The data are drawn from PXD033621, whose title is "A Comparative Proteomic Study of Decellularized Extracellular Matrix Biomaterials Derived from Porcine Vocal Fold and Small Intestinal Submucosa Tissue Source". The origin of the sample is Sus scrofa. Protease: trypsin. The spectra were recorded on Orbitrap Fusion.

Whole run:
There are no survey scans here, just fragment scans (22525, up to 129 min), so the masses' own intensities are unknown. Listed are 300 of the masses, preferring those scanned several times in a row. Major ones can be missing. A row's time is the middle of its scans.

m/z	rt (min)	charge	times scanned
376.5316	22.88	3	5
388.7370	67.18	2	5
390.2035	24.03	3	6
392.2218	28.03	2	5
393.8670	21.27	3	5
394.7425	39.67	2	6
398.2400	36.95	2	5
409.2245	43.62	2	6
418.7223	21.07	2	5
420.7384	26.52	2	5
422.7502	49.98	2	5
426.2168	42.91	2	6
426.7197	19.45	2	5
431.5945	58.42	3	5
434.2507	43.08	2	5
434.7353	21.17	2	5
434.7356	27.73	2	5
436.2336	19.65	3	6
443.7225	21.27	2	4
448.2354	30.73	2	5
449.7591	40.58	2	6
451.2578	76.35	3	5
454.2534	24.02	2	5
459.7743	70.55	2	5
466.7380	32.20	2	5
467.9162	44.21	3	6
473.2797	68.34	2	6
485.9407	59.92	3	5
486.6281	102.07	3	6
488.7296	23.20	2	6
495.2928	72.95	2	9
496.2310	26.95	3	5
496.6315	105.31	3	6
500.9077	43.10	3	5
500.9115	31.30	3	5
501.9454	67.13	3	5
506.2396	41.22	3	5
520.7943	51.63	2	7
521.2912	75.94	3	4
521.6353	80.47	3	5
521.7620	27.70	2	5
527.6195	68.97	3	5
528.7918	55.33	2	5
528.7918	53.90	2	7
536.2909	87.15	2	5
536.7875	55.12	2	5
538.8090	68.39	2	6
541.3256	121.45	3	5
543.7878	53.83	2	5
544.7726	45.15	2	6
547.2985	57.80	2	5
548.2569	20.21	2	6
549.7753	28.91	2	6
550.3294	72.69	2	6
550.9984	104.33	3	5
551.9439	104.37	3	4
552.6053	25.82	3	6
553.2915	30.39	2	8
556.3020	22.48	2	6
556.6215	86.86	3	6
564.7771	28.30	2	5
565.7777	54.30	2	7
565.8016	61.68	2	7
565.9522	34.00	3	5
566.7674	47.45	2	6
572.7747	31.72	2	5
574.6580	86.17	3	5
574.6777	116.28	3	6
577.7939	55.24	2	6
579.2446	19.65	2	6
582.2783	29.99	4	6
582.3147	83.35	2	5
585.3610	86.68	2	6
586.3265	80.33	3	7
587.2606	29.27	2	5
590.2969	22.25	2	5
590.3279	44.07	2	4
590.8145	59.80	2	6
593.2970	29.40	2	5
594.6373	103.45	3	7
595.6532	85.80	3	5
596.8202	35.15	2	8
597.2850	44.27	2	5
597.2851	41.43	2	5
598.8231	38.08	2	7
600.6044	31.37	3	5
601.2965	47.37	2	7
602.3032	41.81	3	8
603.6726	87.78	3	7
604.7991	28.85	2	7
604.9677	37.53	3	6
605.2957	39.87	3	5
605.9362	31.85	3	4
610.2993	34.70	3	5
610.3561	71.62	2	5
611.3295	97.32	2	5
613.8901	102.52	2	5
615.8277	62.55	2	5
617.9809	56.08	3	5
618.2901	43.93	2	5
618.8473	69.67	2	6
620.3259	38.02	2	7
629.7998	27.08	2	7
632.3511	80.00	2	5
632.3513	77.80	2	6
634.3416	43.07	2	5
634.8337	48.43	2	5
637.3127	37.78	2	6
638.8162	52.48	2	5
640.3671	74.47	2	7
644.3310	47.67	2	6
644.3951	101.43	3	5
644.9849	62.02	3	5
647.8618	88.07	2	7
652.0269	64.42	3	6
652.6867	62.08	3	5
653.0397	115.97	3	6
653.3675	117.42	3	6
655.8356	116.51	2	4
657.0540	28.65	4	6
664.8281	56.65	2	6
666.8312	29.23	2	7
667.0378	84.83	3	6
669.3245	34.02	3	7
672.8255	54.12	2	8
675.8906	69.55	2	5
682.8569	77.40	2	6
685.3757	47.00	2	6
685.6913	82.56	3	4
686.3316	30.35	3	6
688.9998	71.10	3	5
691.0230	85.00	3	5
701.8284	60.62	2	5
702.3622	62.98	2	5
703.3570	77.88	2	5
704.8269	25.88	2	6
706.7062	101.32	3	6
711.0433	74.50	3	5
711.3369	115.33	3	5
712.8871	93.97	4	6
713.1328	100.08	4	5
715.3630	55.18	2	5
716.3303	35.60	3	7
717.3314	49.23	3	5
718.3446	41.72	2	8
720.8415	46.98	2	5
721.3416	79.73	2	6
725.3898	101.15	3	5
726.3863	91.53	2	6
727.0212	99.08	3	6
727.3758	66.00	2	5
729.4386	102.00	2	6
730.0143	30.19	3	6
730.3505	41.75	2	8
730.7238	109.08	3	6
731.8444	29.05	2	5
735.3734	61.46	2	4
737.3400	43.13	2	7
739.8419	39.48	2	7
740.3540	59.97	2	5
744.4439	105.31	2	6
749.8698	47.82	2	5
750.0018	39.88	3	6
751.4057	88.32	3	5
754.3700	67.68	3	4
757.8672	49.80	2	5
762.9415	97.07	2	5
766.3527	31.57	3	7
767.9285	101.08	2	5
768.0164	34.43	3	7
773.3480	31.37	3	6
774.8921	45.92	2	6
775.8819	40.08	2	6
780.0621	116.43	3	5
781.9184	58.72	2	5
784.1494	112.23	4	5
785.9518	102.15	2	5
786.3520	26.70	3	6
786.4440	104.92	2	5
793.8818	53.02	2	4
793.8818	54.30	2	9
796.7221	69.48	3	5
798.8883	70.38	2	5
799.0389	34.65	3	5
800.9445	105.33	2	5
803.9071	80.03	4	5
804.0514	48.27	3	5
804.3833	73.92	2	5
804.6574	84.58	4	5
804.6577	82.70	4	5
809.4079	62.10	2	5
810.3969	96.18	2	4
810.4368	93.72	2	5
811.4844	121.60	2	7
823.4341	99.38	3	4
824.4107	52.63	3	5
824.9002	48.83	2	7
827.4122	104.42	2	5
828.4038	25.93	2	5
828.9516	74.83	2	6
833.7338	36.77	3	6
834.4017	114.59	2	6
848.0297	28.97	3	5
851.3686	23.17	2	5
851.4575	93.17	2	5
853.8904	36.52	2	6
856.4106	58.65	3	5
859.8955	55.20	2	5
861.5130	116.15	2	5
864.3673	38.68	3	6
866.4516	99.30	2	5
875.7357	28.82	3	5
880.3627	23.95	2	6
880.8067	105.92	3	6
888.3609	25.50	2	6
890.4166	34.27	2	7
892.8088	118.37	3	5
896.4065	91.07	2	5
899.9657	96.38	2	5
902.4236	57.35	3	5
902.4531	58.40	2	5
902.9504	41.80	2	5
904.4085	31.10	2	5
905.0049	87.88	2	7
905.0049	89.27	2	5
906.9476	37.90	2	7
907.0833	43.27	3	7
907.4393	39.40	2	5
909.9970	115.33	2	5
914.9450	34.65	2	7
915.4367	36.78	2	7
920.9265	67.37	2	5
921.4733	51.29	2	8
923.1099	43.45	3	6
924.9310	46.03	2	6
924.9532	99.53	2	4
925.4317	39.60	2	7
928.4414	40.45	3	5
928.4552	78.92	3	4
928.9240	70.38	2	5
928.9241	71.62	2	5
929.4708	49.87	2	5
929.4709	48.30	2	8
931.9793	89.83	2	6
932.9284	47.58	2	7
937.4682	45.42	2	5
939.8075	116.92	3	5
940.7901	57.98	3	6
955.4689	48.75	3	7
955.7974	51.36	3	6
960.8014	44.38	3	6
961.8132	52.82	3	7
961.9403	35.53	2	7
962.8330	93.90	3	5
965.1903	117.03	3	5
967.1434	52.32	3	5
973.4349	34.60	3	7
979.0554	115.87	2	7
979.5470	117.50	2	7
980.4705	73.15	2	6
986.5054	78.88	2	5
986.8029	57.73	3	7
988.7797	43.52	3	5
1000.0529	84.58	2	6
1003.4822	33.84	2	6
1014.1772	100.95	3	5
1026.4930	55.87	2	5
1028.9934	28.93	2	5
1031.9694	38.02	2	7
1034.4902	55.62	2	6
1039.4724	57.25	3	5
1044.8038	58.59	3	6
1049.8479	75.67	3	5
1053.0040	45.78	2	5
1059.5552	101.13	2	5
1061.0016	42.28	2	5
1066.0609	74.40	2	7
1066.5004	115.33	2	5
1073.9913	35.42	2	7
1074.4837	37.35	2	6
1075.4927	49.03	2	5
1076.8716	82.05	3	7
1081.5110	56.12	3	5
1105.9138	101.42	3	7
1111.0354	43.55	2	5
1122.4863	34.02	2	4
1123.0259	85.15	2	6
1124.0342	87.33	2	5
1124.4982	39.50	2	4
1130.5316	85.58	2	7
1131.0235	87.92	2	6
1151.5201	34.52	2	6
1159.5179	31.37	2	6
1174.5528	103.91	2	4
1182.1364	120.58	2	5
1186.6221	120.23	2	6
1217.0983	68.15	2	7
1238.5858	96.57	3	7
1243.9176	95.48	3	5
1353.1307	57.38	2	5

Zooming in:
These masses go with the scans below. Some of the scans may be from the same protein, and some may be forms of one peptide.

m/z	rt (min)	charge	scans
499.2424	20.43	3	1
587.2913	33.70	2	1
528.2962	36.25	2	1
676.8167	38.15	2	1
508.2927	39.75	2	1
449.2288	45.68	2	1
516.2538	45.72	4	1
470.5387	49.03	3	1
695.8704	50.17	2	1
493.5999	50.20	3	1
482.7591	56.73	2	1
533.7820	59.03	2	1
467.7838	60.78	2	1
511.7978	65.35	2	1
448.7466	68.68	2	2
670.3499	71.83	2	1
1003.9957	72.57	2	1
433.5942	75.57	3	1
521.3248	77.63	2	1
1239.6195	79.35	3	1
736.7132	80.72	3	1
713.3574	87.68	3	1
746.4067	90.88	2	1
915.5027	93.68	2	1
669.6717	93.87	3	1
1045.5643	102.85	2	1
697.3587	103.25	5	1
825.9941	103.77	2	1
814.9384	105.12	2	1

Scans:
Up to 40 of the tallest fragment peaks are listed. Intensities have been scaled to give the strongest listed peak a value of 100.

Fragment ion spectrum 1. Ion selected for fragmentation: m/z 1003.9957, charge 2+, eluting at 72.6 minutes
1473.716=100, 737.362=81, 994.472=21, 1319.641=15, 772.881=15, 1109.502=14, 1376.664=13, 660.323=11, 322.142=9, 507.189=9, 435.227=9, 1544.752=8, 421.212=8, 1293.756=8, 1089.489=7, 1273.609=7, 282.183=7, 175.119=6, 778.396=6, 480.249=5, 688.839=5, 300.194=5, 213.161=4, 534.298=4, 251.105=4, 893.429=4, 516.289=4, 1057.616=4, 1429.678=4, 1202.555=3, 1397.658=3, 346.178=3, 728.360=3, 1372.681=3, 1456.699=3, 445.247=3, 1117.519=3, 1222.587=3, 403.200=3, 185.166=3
Peak labels:
175.119,y1 +R
778.396,y6
893.429,y7 +D
994.472,y8 +T
1109.502,y9 +D
1222.587,y10 +L
1319.641,y11 +P
660.323,y11^2
1376.664,y12 +G
688.839,y12^2
1473.716,y13 +P
737.362,y13^2
1544.752,y14 +A
772.881,y14^2
213.161,b2 +VL
300.194,b3 +S
534.298,b5 +YA
1456.699,y13-NH3
728.360,y13-H2O^2
282.183,b3-H2O
445.247,b4-H2O
516.289,b5-H2O
185.166,a2
251.105,internal-SY
322.142,internal-SYA
435.227,internal-LSYA
480.249,internal-PGPLD
Best match: VLSYAPGPLDTDM[Dioxidation]QQIAR, probability 85%
Source protein: Sepiapterin reductase (SPR, A0A480ZCU6)

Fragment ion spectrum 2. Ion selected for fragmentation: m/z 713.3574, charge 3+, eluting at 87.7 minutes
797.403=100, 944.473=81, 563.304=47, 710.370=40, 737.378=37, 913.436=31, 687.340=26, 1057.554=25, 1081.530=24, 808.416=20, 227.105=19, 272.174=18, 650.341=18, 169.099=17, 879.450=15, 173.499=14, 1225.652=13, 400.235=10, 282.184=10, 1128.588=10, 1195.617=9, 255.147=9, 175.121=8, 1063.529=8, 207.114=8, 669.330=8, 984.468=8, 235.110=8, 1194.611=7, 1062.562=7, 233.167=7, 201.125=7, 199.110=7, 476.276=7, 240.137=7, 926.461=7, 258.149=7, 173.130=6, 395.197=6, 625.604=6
Peak labels:
175.121,y1 +R
272.174,y2 +P
400.235,y3 +Q
563.304,y4 +Y
710.370,y5 +F
797.403,y6 +S
944.473,y7 +F
1057.554,y8 +L
1128.588,y9 +A
1225.652,y10 +P
687.340,b7
913.436,b9 +PE
1081.530,b11 +PA
1194.611,b12 +L
255.147,y2-NH3
926.461,y7-H2O
169.099,b2-NH3
235.110,b5-H2O^2
669.330,b7-H2O
1063.529,b11-H2O
173.130,internal-SL-CO
199.110,internal-PE-CO
201.125,internal-SL
227.105,internal-PE
282.184,internal-PAL
395.197,internal-PEPA
1195.617,b12 13C
Best match: GKDGESLPEPALFSFYQPR, probability 99%
Source protein: Diamine oxidase [copper-containing] (AOC1, Q9TRC7)

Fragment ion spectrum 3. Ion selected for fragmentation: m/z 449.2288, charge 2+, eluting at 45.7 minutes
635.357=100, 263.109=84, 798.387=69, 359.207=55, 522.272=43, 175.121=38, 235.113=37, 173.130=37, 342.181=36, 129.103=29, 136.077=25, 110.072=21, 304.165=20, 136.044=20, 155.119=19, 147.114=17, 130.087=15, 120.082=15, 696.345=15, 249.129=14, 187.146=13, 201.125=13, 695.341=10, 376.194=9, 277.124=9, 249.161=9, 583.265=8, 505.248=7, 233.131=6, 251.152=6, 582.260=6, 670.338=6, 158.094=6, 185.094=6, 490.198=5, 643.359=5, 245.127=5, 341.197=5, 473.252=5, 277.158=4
Peak labels:
175.121,y1 +R
359.207,y3 +PS
522.272,y4 +Y
635.357,y5 +L
798.387,y6 +M[Dioxidation]
263.109,b2 +VM[Dioxidation]
376.194,b3 +L
158.094,y1-NH3
245.127,y2-NH3
341.197,y3-H2O
342.181,y3-NH3
505.248,y4-NH3
235.113,a2
185.094,internal-PS
249.129,internal-M[Dioxidation]L-CO
249.161,internal-LY-CO
277.124,internal-M[Dioxidation]L
277.158,internal-LY
136.077,imm. Y
Best match: VM[Dioxidation]LYPSR, probability 90%
Source protein: Large ribosomal subunit protein eL33 (A0A8D0JT82)

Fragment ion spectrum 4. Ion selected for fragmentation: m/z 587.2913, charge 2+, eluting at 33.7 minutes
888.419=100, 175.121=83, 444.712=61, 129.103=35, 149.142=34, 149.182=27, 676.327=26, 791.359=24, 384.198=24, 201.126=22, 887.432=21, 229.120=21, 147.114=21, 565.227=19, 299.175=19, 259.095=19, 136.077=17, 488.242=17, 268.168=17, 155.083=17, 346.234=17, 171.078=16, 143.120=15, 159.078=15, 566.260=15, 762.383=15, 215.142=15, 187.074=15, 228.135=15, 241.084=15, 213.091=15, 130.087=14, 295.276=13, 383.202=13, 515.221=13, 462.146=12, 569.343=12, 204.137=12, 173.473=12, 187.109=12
Peak labels: no ion series assigned
Best match: no reliable match

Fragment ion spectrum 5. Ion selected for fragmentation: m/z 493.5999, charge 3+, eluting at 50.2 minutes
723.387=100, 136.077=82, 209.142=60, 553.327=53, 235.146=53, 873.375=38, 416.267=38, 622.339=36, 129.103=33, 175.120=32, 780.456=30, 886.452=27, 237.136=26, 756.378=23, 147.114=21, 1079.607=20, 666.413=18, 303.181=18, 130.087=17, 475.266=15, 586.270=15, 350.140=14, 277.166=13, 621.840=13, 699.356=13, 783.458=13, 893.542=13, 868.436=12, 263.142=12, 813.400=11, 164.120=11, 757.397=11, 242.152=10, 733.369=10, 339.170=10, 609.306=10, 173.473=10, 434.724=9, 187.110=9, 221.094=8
Peak labels:
175.120,y1 +R
303.181,y2 +Q
416.267,y3 +I
553.327,y4 +H
277.166,y4^2
666.413,y5 +L
780.456,y6 +N
893.542,y7 +L
1079.607,y9 +GE
621.840,y10^2 +Y
237.136,b2 +HV
586.270,b5 +YGE
699.356,b6 +L
813.400,b7 +N
209.142,a2
221.094,internal-YG
235.146,internal-VY-CO
242.152,internal-IQ
263.142,internal-VY
350.140,internal-YGE
136.077,imm. Y
Best match: HVYGELNLHIQR, probability 99%
Source protein: Coagulation factor XIII A chain (F13A1, A0A8D0SF31)

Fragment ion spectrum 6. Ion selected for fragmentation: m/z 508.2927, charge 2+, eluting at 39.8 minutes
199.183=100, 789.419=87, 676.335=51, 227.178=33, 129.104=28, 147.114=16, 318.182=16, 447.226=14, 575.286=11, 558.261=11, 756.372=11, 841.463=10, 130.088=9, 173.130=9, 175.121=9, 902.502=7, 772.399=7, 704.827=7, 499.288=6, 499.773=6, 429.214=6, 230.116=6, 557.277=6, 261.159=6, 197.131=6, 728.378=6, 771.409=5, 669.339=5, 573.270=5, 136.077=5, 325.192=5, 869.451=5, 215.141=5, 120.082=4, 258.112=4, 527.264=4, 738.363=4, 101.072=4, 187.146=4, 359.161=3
Peak labels:
147.114,y1 +K
261.159,y2 +N
318.182,y3 +G
447.226,y4 +E
575.286,y5 +Q
676.335,y6 +T
789.419,y7 +I
902.502,y8 +I
227.178,b2 +LI
129.104,y1-H2O
130.088,y1-NH3
429.214,y4-H2O
557.277,y5-H2O
558.261,y5-NH3
771.409,y7-H2O
772.399,y7-NH3
199.183,a2
499.288,precursor-H2O^2
187.146,internal-IT-CO
197.131,internal-IT-H2O
215.141,internal-IT
230.116,internal-TQ
258.112,internal-QE
359.161,internal-TQE
101.072,imm. Q
Best match: LIITQEGNK, probability 99%
Source protein: Fatty acid-binding protein, intestinal (FABP2, Q45KW7)

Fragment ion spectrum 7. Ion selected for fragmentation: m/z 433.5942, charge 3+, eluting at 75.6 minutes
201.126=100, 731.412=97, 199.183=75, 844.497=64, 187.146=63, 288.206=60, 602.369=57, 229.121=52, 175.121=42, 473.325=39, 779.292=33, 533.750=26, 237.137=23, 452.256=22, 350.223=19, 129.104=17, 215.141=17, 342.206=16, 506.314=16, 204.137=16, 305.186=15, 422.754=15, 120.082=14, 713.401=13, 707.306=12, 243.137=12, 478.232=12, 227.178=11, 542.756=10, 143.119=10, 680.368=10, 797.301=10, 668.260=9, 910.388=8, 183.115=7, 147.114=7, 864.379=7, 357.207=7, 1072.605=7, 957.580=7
Peak labels:
175.121,y1 +R
473.325,y4 +GLK
602.369,y5 +E
731.412,y6 +E
844.497,y7 +L
422.754,y7^2
957.580,y8 +L
1072.605,y9 +D
227.178,b2 +LI
342.206,b3 +D
713.401,y6-H2O
357.207,y6-H2O^2
199.183,a2
201.126,internal-ID-CO
215.141,internal-LE-CO
229.121,internal-ID
243.137,internal-LE
Best match: LIDLLEEGLKR, probability 99%
Source protein: Arginine--tRNA ligase, cytoplasmic (A0A480TM87)

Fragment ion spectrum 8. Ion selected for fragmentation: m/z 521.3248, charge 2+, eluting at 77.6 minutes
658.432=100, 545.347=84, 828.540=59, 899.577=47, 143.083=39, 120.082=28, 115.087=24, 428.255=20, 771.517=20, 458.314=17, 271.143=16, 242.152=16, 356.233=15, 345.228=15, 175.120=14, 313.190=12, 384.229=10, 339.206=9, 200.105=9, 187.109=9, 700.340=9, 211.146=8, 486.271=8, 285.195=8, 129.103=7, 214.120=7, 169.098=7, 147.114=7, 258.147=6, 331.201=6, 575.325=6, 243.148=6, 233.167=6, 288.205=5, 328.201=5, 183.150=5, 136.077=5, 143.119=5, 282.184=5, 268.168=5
Peak labels:
175.120,y1 +R
288.205,y2 +L
345.228,y3 +G
458.314,y4 +I
545.347,y5 +S
658.432,y6 +L
771.517,y7 +L
828.540,y8 +G
899.577,y9 +A
143.083,b2 +AA
214.120,b3 +A
271.143,b4 +G
384.229,b5 +L
328.201,y3-NH3
115.087,a2
243.148,a4
356.233,a5
200.105,internal-AAG
242.152,internal-AGL
258.147,internal-SIG
313.190,internal-AAGL
Best match: AAAGLLSIGLR, probability 99%
Source protein: Medium-chain acyl-CoA ligase ACSF2, mitochondrial (ACSF2, A0A8D1GYE4)

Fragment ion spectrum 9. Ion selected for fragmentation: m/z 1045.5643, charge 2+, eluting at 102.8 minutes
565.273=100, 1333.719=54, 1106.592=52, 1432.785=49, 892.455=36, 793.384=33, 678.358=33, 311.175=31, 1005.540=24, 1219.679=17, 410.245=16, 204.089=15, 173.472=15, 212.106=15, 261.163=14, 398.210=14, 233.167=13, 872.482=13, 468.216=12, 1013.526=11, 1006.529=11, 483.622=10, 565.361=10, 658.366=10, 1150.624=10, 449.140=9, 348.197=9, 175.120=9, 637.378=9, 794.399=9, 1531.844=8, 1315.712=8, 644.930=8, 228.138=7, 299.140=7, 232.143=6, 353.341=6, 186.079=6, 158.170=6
Peak labels:
468.216,y4
565.273,y5 +P
678.358,y6 +L
793.384,y7 +D
892.455,y8 +V
1005.540,y9 +L
1106.592,y10 +T
1219.679,y11 +L
1333.719,y12 +N
1432.785,y13 +V
1531.844,y14 +V
261.163,b2 +IF
348.197,b3 +S
658.366,b6 +PNV
1315.712,y12-H2O
233.167,a2
212.106,internal-PN
228.138,internal-NL
299.140,internal-SPN
311.175,internal-PNV
398.210,internal-SPNV
410.245,internal-PNVV
637.378,internal-PNVVNL
Best match: IFSPNVVNLTLVDLPGM[Dioxidation]TK, probability 85%
Source protein: Dynamin-1-like protein (A0A4X1VVA7)

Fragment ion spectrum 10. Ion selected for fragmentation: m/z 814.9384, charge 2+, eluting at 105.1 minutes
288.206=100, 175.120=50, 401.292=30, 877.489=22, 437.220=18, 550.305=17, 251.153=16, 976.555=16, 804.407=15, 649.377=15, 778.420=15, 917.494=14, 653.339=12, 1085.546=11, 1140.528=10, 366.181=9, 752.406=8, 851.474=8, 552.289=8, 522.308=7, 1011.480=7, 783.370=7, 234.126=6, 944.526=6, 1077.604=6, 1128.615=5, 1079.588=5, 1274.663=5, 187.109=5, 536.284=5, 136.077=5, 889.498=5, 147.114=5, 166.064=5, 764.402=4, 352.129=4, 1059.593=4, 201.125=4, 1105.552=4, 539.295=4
Peak labels:
175.120,y1 +R
288.206,y2 +L
401.292,y3 +L
552.289,y4 +C[Trioxidation]
653.339,y5 +T
752.406,y6 +V
851.474,y7 +V
1079.588,y9 +VE
251.153,b2 +LH
366.181,b3 +D
437.220,b4 +A
550.305,b5 +I
649.377,b6 +V
778.420,b7 +E
877.489,b8 +V
976.555,b9 +V
1077.604,b10 +T
1059.593,b10-H2O
522.308,a5
201.125,internal-VT
Best match: LHDAIVEVVTC[Trioxidation]LLR, probability 90%
Source protein: Dynamin-1-like protein (A0A4X1VVA7)

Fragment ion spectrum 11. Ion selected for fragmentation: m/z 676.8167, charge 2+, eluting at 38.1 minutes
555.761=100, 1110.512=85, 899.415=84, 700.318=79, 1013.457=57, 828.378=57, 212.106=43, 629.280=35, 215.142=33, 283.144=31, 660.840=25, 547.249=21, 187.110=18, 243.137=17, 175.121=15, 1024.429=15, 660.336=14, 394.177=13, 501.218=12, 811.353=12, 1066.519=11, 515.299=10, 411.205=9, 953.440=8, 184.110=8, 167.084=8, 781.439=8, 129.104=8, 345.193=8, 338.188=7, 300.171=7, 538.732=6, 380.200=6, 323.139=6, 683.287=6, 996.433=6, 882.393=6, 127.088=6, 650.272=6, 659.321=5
Peak labels:
175.121,y1 +R
338.188,y2 +Y
501.218,y3 +M[Dioxidation]
629.280,y4 +Q
700.318,y5 +A
828.378,y6 +Q
899.415,y7 +A
1013.457,y8 +N
1110.512,y9 +P
555.761,y9^2
243.137,b2 +LE
683.287,y5-NH3
811.353,y6-NH3
882.393,y7-NH3
996.433,y8-NH3
547.249,y9-NH3^2
215.142,a2
184.110,internal-PN-CO
212.106,internal-PN
283.144,internal-PNA
411.205,internal-PNAQ
Best match: LEPNAQAQM[Dioxidation]YR, probability 90%
Source protein: AP-2 complex subunit alpha (AP2A1, A0A4X1VX70)

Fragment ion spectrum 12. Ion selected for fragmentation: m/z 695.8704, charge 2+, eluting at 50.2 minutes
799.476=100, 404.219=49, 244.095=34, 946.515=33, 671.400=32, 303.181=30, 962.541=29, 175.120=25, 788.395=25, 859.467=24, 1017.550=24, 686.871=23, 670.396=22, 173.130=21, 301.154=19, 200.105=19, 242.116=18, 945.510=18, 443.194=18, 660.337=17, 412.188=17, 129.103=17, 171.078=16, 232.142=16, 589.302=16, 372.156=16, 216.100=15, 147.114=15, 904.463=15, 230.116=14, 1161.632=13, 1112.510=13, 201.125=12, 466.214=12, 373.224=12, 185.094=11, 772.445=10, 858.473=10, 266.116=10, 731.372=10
Peak labels:
147.114,y1 +K
799.476,y8
962.541,y9 +Y
1161.632,y11 +AQ
230.116,b2 +QT
301.154,b3 +A
129.103,y1-H2O
945.510,y9-NH3
412.188,b4-NH3
686.871,precursor-H2O^2
Best match: QTAQYPAANSLVK, probability 90%
Source protein: Complement C1q C chain (C1QC, A0A286ZSJ7)

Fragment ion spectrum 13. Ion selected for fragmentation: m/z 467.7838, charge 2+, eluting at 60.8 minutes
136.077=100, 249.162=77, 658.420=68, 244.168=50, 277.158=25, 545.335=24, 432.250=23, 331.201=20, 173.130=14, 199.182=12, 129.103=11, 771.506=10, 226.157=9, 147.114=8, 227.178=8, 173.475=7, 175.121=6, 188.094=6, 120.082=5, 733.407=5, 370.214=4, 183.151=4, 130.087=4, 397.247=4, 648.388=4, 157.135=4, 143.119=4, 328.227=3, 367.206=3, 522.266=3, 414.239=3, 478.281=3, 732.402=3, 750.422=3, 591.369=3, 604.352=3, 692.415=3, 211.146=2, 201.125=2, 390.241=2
Peak labels:
147.114,y1 +K
244.168,y2 +P
331.201,y3 +S
432.250,y4 +T
545.335,y5 +I
658.420,y6 +L
771.506,y7 +L
277.158,b2 +YL
390.241,b3 +L
129.103,y1-H2O
130.087,y1-NH3
226.157,y2-H2O
414.239,y4-H2O
249.162,a2
199.182,internal-LL-CO
227.178,internal-LL
328.227,internal-LIT
136.077,imm. Y
Best match: YLLITSPK, probability 99%
Source protein: Diamine oxidase [copper-containing] (AOC1, Q9TRC7)

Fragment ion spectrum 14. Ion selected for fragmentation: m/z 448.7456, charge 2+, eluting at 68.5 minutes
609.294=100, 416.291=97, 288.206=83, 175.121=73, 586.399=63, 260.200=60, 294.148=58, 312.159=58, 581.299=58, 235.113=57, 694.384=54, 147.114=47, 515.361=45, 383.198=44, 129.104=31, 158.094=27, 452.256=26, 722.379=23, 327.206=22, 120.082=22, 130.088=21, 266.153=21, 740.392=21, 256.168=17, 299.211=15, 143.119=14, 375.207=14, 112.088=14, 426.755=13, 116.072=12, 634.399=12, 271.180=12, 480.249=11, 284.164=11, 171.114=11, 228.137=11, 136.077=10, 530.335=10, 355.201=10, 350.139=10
Peak labels:
175.121,y1 +R
288.206,y2 +L
383.198,b4
480.249,b5 +P
609.294,b6 +Q[Deamidated]
722.379,b7 +L
158.094,y1-NH3
271.180,y2-NH3
171.114,a2
355.201,a4
452.256,a5
581.299,a6
694.384,a7
112.088,imm. R-NH3
Best match: TPPSPQ[Deamidated]LR, probability 55%
Source protein: cytochrome-b5 reductase (A0A8D0WV32), if the peptide is right

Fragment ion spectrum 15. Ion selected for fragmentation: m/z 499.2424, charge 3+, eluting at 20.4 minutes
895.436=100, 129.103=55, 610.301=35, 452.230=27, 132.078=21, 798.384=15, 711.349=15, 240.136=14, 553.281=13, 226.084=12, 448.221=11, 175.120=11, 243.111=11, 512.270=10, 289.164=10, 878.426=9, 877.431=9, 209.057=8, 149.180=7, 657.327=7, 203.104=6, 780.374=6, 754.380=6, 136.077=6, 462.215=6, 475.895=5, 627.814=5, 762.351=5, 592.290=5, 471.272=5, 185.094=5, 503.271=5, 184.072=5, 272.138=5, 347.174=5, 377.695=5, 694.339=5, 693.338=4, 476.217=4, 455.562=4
Peak labels:
175.120,y1 +R
289.164,y2 +N
452.230,y3 +Y
553.281,y4 +T
610.301,y5 +G
711.349,y6 +T
798.384,y7 +S
895.436,y8 +P
448.221,y8^2
512.270,y9^2 +K
243.111,b2 +NQ
272.138,y2-NH3
592.290,y5-H2O
693.338,y6-H2O
347.174,y6-H2O^2
780.374,y7-H2O
877.431,y8-H2O
226.084,b2-NH3
185.094,internal-PS
136.077,imm. Y
878.426,y8-H2O 13C
Best match: NQTEKPSTGTYNR, probability 99%
Source protein: Leiomodin-1 (A0A8D0QU34)

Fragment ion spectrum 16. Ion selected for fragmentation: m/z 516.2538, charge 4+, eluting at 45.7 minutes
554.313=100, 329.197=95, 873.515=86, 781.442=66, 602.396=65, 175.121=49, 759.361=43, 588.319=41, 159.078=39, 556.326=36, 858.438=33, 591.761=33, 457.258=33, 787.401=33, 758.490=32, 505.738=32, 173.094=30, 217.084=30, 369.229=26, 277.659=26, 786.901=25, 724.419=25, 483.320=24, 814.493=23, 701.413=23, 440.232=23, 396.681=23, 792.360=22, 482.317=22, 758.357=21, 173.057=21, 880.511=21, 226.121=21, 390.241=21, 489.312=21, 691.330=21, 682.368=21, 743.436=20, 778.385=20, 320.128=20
Peak labels:
175.121,y1 +R
329.197,y3 +GP
457.258,y4 +Q
554.313,y5 +P
277.659,y5^2
682.368,y6 +Q
781.442,y7 +V
880.511,y8 +V
786.901,y14^2
173.057,b2 +GD
320.128,b3 +F
591.761,b11^2
440.232,y4-NH3
778.385,y14-NH3^2
226.121,internal-QP
787.401,y14^2 13C
Best match: GDFAVTM[Dioxidation]HGPHVVQPQGPR, probability 80%
Source protein: Diamine oxidase [copper-containing] (AOC1, Q9TRC7), if the peptide is right

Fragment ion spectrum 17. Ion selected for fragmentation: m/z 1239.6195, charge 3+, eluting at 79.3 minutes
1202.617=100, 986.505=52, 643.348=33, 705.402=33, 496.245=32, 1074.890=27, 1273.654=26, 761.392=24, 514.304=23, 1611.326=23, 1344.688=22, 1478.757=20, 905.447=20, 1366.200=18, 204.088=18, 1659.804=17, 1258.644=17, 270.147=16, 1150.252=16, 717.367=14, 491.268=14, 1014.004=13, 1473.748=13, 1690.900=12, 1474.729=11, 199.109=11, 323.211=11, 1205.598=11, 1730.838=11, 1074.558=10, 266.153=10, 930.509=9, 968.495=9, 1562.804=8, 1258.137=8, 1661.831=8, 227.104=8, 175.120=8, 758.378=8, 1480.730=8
Peak labels:
175.120,y1 +R
514.304,y4 +PLE
643.348,y5 +E
758.378,y6 +D
905.447,y7 +F
1202.617,y10 +PSI
1273.654,y11 +A
1344.688,y12 +A
1473.748,y13 +E
1659.804,y15 +GE
1730.838,y16 +A
1014.004,y19^2 +PAQ
1366.200,y26^2
1478.757,y29^2 +PGA
1562.804,y31^2 +PA
1611.326,y32^2 +P
199.109,b2 +TP
270.147,b3 +A
496.245,b5 +PE
761.392,b8 +PPA
986.505,b11 +PGA
1690.900,b18
1258.137,b27^2
968.495,b11-H2O
227.104,internal-PE
266.153,internal-PAP
323.211,internal-PPK
491.268,internal-PPAPGA
1258.644,b27^2 13C
Best match: TPAPEPPAPGAPPKPADVPAQAGEEAAPSIFDEPLER, probability 99%
Source protein: Leiomodin-1 (A0A8D0QU34)

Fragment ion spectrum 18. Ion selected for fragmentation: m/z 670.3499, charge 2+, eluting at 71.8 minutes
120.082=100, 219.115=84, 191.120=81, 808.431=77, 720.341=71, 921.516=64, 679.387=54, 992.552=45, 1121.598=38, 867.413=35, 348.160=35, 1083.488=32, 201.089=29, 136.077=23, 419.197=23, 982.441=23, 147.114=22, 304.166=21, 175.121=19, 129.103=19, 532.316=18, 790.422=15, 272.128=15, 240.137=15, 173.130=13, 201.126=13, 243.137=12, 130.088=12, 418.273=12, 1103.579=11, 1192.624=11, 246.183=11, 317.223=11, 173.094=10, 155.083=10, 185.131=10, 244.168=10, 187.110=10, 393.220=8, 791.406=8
Peak labels:
147.114,y1 +K
246.183,y2 +V
317.223,y3 +A
418.273,y4 +T
532.316,y5 +N
679.387,y6 +F
808.431,y7 +E
921.516,y8 +L
992.552,y9 +A
1121.598,y10 +E
1192.624,y11 +A
219.115,b2 +FA
348.160,b3 +E
419.197,b4 +A
129.103,y1-H2O
130.088,y1-NH3
790.422,y7-H2O
791.406,y7-NH3
1103.579,y10-H2O
191.120,a2
155.083,internal-TA-H2O
173.094,internal-TA
185.131,internal-AL
201.089,internal-AE
243.137,internal-LE
272.128,internal-AEA
120.082,imm. F
Best match: FAEALEFNTAVK, probability 99%
Source protein: Leiomodin-1 (A0A8D0QU34)

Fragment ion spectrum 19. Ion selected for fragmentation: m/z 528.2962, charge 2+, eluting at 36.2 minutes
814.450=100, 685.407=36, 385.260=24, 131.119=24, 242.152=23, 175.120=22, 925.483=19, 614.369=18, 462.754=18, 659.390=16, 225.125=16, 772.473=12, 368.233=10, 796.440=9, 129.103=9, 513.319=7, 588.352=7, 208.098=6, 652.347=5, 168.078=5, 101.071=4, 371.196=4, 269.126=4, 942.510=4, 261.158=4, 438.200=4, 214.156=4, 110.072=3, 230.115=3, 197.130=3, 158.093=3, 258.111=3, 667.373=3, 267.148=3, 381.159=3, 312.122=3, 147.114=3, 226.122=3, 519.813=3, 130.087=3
Peak labels:
175.120,y1 +R
385.260,y3 +PL
513.319,y4 +Q
614.369,y5 +T
685.407,y6 +A
814.450,y7 +E
942.510,y8 +Q
242.152,b2 +LQ
371.196,b3 +E
158.093,y1-NH3
368.233,y3-NH3
796.440,y7-H2O
925.483,y8-NH3
462.754,y8-H2O^2
225.125,b2-NH3
214.156,a2
226.122,internal-QP
230.115,internal-TQ
258.111,internal-QE
101.071,imm. Q
Best match: LQEATQPLR, probability 99%
Source protein: Diamine oxidase [copper-containing] (AOC1, Q9TRC7)

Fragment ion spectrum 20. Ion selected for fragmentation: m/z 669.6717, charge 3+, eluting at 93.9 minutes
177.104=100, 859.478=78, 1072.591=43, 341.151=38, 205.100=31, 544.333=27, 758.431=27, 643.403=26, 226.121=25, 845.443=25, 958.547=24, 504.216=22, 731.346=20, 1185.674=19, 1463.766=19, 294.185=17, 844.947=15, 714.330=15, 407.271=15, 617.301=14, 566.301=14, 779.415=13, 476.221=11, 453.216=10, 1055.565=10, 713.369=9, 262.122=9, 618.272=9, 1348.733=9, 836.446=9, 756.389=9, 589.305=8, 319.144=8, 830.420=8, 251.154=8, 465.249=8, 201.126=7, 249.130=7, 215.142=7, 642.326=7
Peak labels:
294.185,y2 +FK
407.271,y3 +L
544.333,y4 +H
643.403,y5 +V
758.431,y6 +D
859.478,y7 +T
958.547,y8 +V
1072.591,y9 +N
1185.674,y10 +L
1348.733,y11 +Y
1463.766,y12 +D
844.947,y14^2 +PQ
205.100,b2 +GF
319.144,b3 +N
1055.565,y9-NH3
177.104,a2
201.126,internal-VT
226.121,internal-PQ
251.154,internal-HL
262.122,internal-FN
341.151,internal-PQD
453.216,internal-TDVH
465.249,internal-DVHL
504.216,internal-PQDY
617.301,internal-PQDYL
731.346,internal-PQDYLN
845.443,y14^2 13C
Best match: GFNPQDYLNVTDVHLFK, probability 99%
Source protein: Coagulation factor XIII A chain (F13A1, A0A8D0SF31)

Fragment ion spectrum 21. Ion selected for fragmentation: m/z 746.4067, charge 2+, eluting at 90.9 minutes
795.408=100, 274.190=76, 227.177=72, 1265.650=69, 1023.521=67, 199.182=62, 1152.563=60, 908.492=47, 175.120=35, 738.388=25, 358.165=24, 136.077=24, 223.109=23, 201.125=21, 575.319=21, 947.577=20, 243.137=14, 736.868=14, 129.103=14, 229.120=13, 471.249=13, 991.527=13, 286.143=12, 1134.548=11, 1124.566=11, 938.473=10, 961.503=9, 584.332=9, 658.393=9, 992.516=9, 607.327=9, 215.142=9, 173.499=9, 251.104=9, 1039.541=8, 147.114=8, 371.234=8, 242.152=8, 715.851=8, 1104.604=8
Peak labels:
175.120,y1 +R
274.190,y2 +V
575.319,y5 +SVD
738.388,y6 +Y
795.408,y7 +G
908.492,y8 +L
1023.521,y9 +D
1152.563,y10 +E
1265.650,y11 +L
227.177,b2 +IL
584.332,b5 +LED
1134.548,y10-H2O
199.182,a2
201.125,internal-DL-CO
215.142,internal-LE-CO
223.109,internal-YS-CO
229.120,internal-DL
243.137,internal-LE
251.104,internal-YS
286.143,internal-DLG
358.165,internal-LED
471.249,internal-LLED
136.077,imm. Y
Best match: ILLEDLGYSVDVR, probability 99%
Source protein: Caspase-1 (CASP1, Q9N2I1)

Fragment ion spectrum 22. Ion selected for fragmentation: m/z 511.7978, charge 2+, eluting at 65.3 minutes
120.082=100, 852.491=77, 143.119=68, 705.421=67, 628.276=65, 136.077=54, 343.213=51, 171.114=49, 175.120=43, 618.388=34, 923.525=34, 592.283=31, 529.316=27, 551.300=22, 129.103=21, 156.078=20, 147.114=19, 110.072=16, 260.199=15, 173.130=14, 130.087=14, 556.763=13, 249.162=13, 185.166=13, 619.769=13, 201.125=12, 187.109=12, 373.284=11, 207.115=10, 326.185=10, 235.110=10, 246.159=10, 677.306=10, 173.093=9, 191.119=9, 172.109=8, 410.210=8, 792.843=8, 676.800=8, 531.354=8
Peak labels:
147.114,y1 +K
260.199,y2 +L
373.284,y3 +L
531.354,y5 +AS
618.388,y6 +S
705.421,y7 +S
852.491,y8 +F
923.525,y9 +A
171.114,b2 +VA
129.103,y1-H2O
130.087,y1-NH3
143.119,a2
173.130,internal-SL-CO
201.125,internal-SL
207.115,internal-FS-CO
235.110,internal-FS
120.082,imm. F
Best match: VAFSSASLLK, probability 99%
Source protein: Acyl-CoA thioesterase 9 (ACOT9, A0A8W4FG64)

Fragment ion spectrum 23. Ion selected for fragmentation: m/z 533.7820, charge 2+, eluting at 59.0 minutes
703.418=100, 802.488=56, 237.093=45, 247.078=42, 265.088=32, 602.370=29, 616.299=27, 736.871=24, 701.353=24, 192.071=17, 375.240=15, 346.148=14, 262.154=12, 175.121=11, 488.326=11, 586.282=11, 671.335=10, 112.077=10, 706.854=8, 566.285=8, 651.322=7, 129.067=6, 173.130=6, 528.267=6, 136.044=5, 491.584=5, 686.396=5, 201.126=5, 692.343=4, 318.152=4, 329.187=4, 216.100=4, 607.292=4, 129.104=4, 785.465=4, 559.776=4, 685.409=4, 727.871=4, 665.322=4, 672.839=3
Peak labels:
175.121,y1 +R
262.154,y2 +S
375.240,y3 +L
488.326,y4 +L
602.370,y5 +N
703.418,y6 +T
802.488,y7 +V
265.088,b2 +M[Dioxidation]T
692.343,b6
685.409,y6-H2O
686.396,y6-NH3
785.465,y7-NH3
247.078,b2-H2O
346.148,b3-H2O
136.044,a1
237.093,a2
173.130,internal-TV-CO
201.126,internal-TV
216.100,internal-TN
329.187,internal-TNL
Best match: M[Dioxidation]TVTNLLSR, probability 85%
Source protein: Leiomodin-1 (A0A8D0QU34)

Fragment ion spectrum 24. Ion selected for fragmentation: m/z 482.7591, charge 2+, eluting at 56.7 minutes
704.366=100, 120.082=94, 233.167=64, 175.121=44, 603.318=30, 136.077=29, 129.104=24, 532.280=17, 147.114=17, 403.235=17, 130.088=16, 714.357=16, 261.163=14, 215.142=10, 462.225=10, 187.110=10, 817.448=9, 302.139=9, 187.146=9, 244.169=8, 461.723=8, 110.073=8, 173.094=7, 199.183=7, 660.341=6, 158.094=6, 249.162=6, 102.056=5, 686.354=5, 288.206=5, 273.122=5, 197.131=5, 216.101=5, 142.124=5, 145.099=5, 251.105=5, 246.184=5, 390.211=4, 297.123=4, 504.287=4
Peak labels:
175.121,y1 +R
403.235,y3 +ID
532.280,y4 +E
603.318,y5 +A
704.366,y6 +T
817.448,y7 +L
261.163,b2 +FL
158.094,y1-NH3
273.122,y2-NH3
686.354,y6-H2O
233.167,a2
145.099,internal-TA-CO
173.094,internal-TA
187.146,internal-LT-CO
197.131,internal-LT-H2O
215.142,internal-LT
302.139,internal-TAE
102.056,imm. E
120.082,imm. F
Best match: FLTAEIDR, probability 99%
Source protein: Arginine--tRNA ligase, cytoplasmic (A0A480TM87)

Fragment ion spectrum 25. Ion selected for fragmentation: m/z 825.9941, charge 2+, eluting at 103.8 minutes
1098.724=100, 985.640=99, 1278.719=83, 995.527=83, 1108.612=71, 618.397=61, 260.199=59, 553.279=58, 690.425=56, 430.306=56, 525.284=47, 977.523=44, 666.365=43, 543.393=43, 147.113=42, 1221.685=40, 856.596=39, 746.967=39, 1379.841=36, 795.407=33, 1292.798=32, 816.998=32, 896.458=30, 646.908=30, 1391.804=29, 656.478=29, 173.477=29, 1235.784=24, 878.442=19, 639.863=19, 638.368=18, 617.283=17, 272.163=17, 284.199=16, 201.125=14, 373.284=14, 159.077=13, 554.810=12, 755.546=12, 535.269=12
Peak labels:
147.113,y1 +K
260.199,y2 +L
373.284,y3 +L
430.306,y4 +G
543.393,y5 +L
656.478,y6 +I
755.546,y7 +V
856.596,y8 +T
985.640,y9 +E
1098.724,y10 +L
1235.784,y11 +H
618.397,y11^2
1292.798,y12 +G
646.908,y12^2
1379.841,y13 +S
690.425,y13^2
746.967,y14^2 +L
159.077,b2 +SA
272.163,b3 +L
553.279,b6 +SGH
666.365,b7 +L
795.407,b8 +E
896.458,b9 +T
995.527,b10 +V
1108.612,b11 +I
554.810,b11^2
1278.719,b13 +LG
639.863,b13^2
1391.804,b14 +L
535.269,b6-H2O
878.442,b9-H2O
977.523,b10-H2O
525.284,a6
638.368,a7
816.998,precursor-H2O^2
201.125,internal-LS
284.199,internal-ILG
Best match: SALSGHLETVILGLLK, probability 99%
Source protein: Annexin A2 (ANXA2, P19620)

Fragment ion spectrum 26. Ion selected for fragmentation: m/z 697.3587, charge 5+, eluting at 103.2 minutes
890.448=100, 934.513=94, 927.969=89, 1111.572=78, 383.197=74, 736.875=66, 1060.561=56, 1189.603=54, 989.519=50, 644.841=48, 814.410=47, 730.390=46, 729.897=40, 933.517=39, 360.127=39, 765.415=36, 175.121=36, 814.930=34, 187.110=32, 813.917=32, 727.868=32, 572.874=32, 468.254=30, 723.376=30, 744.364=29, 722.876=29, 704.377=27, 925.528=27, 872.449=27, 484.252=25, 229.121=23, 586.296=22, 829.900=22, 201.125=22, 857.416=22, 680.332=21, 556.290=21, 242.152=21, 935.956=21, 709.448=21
Peak labels:
468.254,y4
704.377,y6 +HV
890.448,y8 +GE
989.519,y9 +V
1060.561,y10 +A
1189.603,y11 +E
644.841,y12^2 +V
729.897,y14^2 +GI
765.415,y15^2 +A
1111.572,b10
556.290,b10^2
736.875,b13^2 +PYT
813.917,b15^2 +PG
927.969,b17^2 +LD
586.296,y11-H2O^2
727.868,b13-H2O^2
187.110,internal-VS
201.125,internal-LD-CO
229.121,internal-LD
242.152,internal-AGI
383.197,internal-PGLD
Best match: SGTHNM[Dioxidation]KPLLPYTPGLDVAGIVEAVGEHVSSFK, probability 35%
Source protein: Quinone oxidoreductase (CRYZ, Q0MVN8), if the peptide is right

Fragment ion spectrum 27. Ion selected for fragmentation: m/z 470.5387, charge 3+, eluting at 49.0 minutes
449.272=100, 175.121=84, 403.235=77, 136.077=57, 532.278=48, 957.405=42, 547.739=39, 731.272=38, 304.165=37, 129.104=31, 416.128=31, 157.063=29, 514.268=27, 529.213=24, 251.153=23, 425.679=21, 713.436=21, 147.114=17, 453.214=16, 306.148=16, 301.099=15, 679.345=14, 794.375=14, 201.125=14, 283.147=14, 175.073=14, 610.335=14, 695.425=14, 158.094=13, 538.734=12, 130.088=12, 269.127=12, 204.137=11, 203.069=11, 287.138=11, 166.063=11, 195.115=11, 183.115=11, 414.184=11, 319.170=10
Peak labels:
175.121,y1 +R
304.165,y2 +E
403.235,y3 +V
532.278,y4 +E
679.345,y5 +F
794.375,y6 +D
957.405,y7 +M[Dioxidation]
547.739,y8^2 +H
203.069,b2 +SD
453.214,b4 +IH
731.272,b6 +M[Dioxidation]D
158.094,y1-NH3
287.138,y2-NH3
514.268,y4-H2O
538.734,y8-H2O^2
175.073,a2
251.153,internal-IH
301.099,internal-HM[Dioxidation]
414.184,internal-IHM[Dioxidation]
416.128,internal-HM[Dioxidation]D
529.213,internal-DIHM[Dioxidation]
Best match: SDIHM[Dioxidation]DFEVER, probability 90%
Source protein: Coagulation factor XIII A chain (F13A1, A0A8D0SF31)

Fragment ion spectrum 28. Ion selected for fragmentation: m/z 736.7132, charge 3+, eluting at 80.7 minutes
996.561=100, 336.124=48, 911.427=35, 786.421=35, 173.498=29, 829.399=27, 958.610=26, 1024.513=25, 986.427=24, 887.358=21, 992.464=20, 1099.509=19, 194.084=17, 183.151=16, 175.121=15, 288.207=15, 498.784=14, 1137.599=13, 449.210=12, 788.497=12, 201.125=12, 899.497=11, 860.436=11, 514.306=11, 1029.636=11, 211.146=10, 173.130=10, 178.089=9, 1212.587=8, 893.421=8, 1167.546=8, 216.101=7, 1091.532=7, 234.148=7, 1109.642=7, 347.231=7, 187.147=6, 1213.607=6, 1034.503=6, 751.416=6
Peak labels:
175.121,y1 +R
288.207,y2 +L
514.306,y4 +PE
786.421,y7 +GSQ
899.497,y8 +L
996.561,y9 +P
498.784,y9^2
1109.642,y10 +L
887.358,b7
986.427,b8 +V
1099.509,b9 +L
1212.587,b10 +L
183.151,internal-LP-CO
211.146,internal-LP
216.101,internal-SQ
Best match: M[Dioxidation]KDSYTEVLLPLGSQPELR, probability 80%
Source protein: Acyl-CoA thioesterase 9 (ACOT9, A0A8W4FG64), if the peptide is right

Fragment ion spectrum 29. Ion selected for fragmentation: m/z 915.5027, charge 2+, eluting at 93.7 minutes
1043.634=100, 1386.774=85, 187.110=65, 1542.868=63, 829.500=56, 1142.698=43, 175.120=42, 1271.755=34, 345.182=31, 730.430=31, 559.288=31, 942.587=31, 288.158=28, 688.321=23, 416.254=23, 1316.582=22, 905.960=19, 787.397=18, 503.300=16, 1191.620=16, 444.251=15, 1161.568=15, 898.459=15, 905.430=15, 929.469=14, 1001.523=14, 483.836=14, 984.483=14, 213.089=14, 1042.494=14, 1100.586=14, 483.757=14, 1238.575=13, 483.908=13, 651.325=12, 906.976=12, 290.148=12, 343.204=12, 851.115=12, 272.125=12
Peak labels:
175.120,y1 +R
503.300,y4 +LTN
730.430,y6 +NI
829.500,y7 +V
942.587,y8 +I
1043.634,y9 +T
1142.698,y10 +V
1271.755,y11 +E
1386.774,y12 +D
1542.868,y14 +GV
288.158,b2 +TK[Carboxymethyl]
345.182,b3 +G
444.251,b4 +V
688.321,b6 +DE
787.397,b7 +V
1001.523,b9 +TI
1100.586,b10 +V
416.254,a4
272.125,internal-GVD
343.204,internal-K[Carboxymethyl]GV
Best match: TK[Carboxymethyl]GVDEVTIVNILTNR, probability 75%
Source protein: Annexin A2 (ANXA2, P19620), if the peptide is right

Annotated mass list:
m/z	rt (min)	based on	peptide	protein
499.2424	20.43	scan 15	NQTEKPSTGTYNR	Leiomodin-1 (A0A8D0QU34)
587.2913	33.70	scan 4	not assigned	-
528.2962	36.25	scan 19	LQEATQPLR	AOC1
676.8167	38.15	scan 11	LEPNAQAQM[Dioxidation]YR	AP2A1
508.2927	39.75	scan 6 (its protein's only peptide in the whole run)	LIITQEGNK	FABP2 (rests on one peptide)
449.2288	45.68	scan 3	VM[Dioxidation]LYPSR	Large ribosomal subunit protein eL33 (A0A8D0JT82)
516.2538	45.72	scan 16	GDFAVTM[Dioxidation]HGPHVVQPQGPR (uncertain)	AOC1, if the peptide is right
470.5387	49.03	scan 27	SDIHM[Dioxidation]DFEVER	F13A1
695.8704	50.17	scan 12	QTAQYPAANSLVK	C1QC
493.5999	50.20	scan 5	HVYGELNLHIQR	F13A1
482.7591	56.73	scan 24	FLTAEIDR	Arginine--tRNA ligase, cytoplasmic (A0A480TM87)
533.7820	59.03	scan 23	M[Dioxidation]TVTNLLSR	Leiomodin-1 (A0A8D0QU34)
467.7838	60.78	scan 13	YLLITSPK	AOC1
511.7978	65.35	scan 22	VAFSSASLLK	ACOT9
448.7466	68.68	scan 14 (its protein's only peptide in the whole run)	TPPSPQ[Deamidated]LR (uncertain)	cytochrome-b5 reductase (A0A8D0WV32), if the peptide is right (rests on one peptide)
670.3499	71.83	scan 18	FAEALEFNTAVK	Leiomodin-1 (A0A8D0QU34)
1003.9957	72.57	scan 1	VLSYAPGPLDTDM[Dioxidation]QQIAR	SPR
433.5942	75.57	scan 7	LIDLLEEGLKR	Arginine--tRNA ligase, cytoplasmic (A0A480TM87)
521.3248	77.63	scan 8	AAAGLLSIGLR	ACSF2
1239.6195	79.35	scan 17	TPAPEPPAPGAPPKPADVPAQAGEEAAPSIFDEPLER	Leiomodin-1 (A0A8D0QU34)
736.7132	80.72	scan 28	M[Dioxidation]KDSYTEVLLPLGSQPELR (uncertain)	ACOT9, if the peptide is right
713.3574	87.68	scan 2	GKDGESLPEPALFSFYQPR	AOC1
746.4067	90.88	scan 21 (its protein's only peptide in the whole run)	ILLEDLGYSVDVR	CASP1 (rests on one peptide)
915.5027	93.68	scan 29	TK[Carboxymethyl]GVDEVTIVNILTNR (uncertain)	ANXA2, if the peptide is right
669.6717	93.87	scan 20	GFNPQDYLNVTDVHLFK	F13A1
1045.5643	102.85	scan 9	IFSPNVVNLTLVDLPGM[Dioxidation]TK	Dynamin-1-like protein (A0A4X1VVA7)
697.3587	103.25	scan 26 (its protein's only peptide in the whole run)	SGTHNM[Dioxidation]KPLLPYTPGLDVAGIVEAVGEHVSSFK (only a guess)	CRYZ, if the peptide is right (rests on one peptide)
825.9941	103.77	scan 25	SALSGHLETVILGLLK	ANXA2
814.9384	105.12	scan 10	LHDAIVEVVTC[Trioxidation]LLR	Dynamin-1-like protein (A0A4X1VVA7)

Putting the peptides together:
- Scans 2, 13 and 19: 3 peptides of Diamine oxidase [copper-containing] (AOC1, Q9TRC7). These scans cover residues 160-168, 275-293 and 579-586 of its 755 residues. Scan 16 may belong here too.
- Scans 5, 20 and 27: 3 peptides of Coagulation factor XIII A chain (F13A1, A0A8D0SF31). These scans cover residues 42-58, 520-530 and 759-770 of its 774 residues.
- Scans 7 and 24: 2 peptides of Arginine--tRNA ligase, cytoplasmic (A0A480TM87). These scans cover residues 21-28 and 462-472 of its 660 residues.
- Scans 9 and 10: 2 peptides of Dynamin-1-like protein (A0A4X1VVA7). These scans cover residues 147-165 and 473-486 of its 738 residues.
- Scans 15, 17, 18 and 23: 4 peptides of Leiomodin-1 (A0A8D0QU34). These scans cover residues 53-65, 285-321, 348-359 and 458-466 of its 655 residues.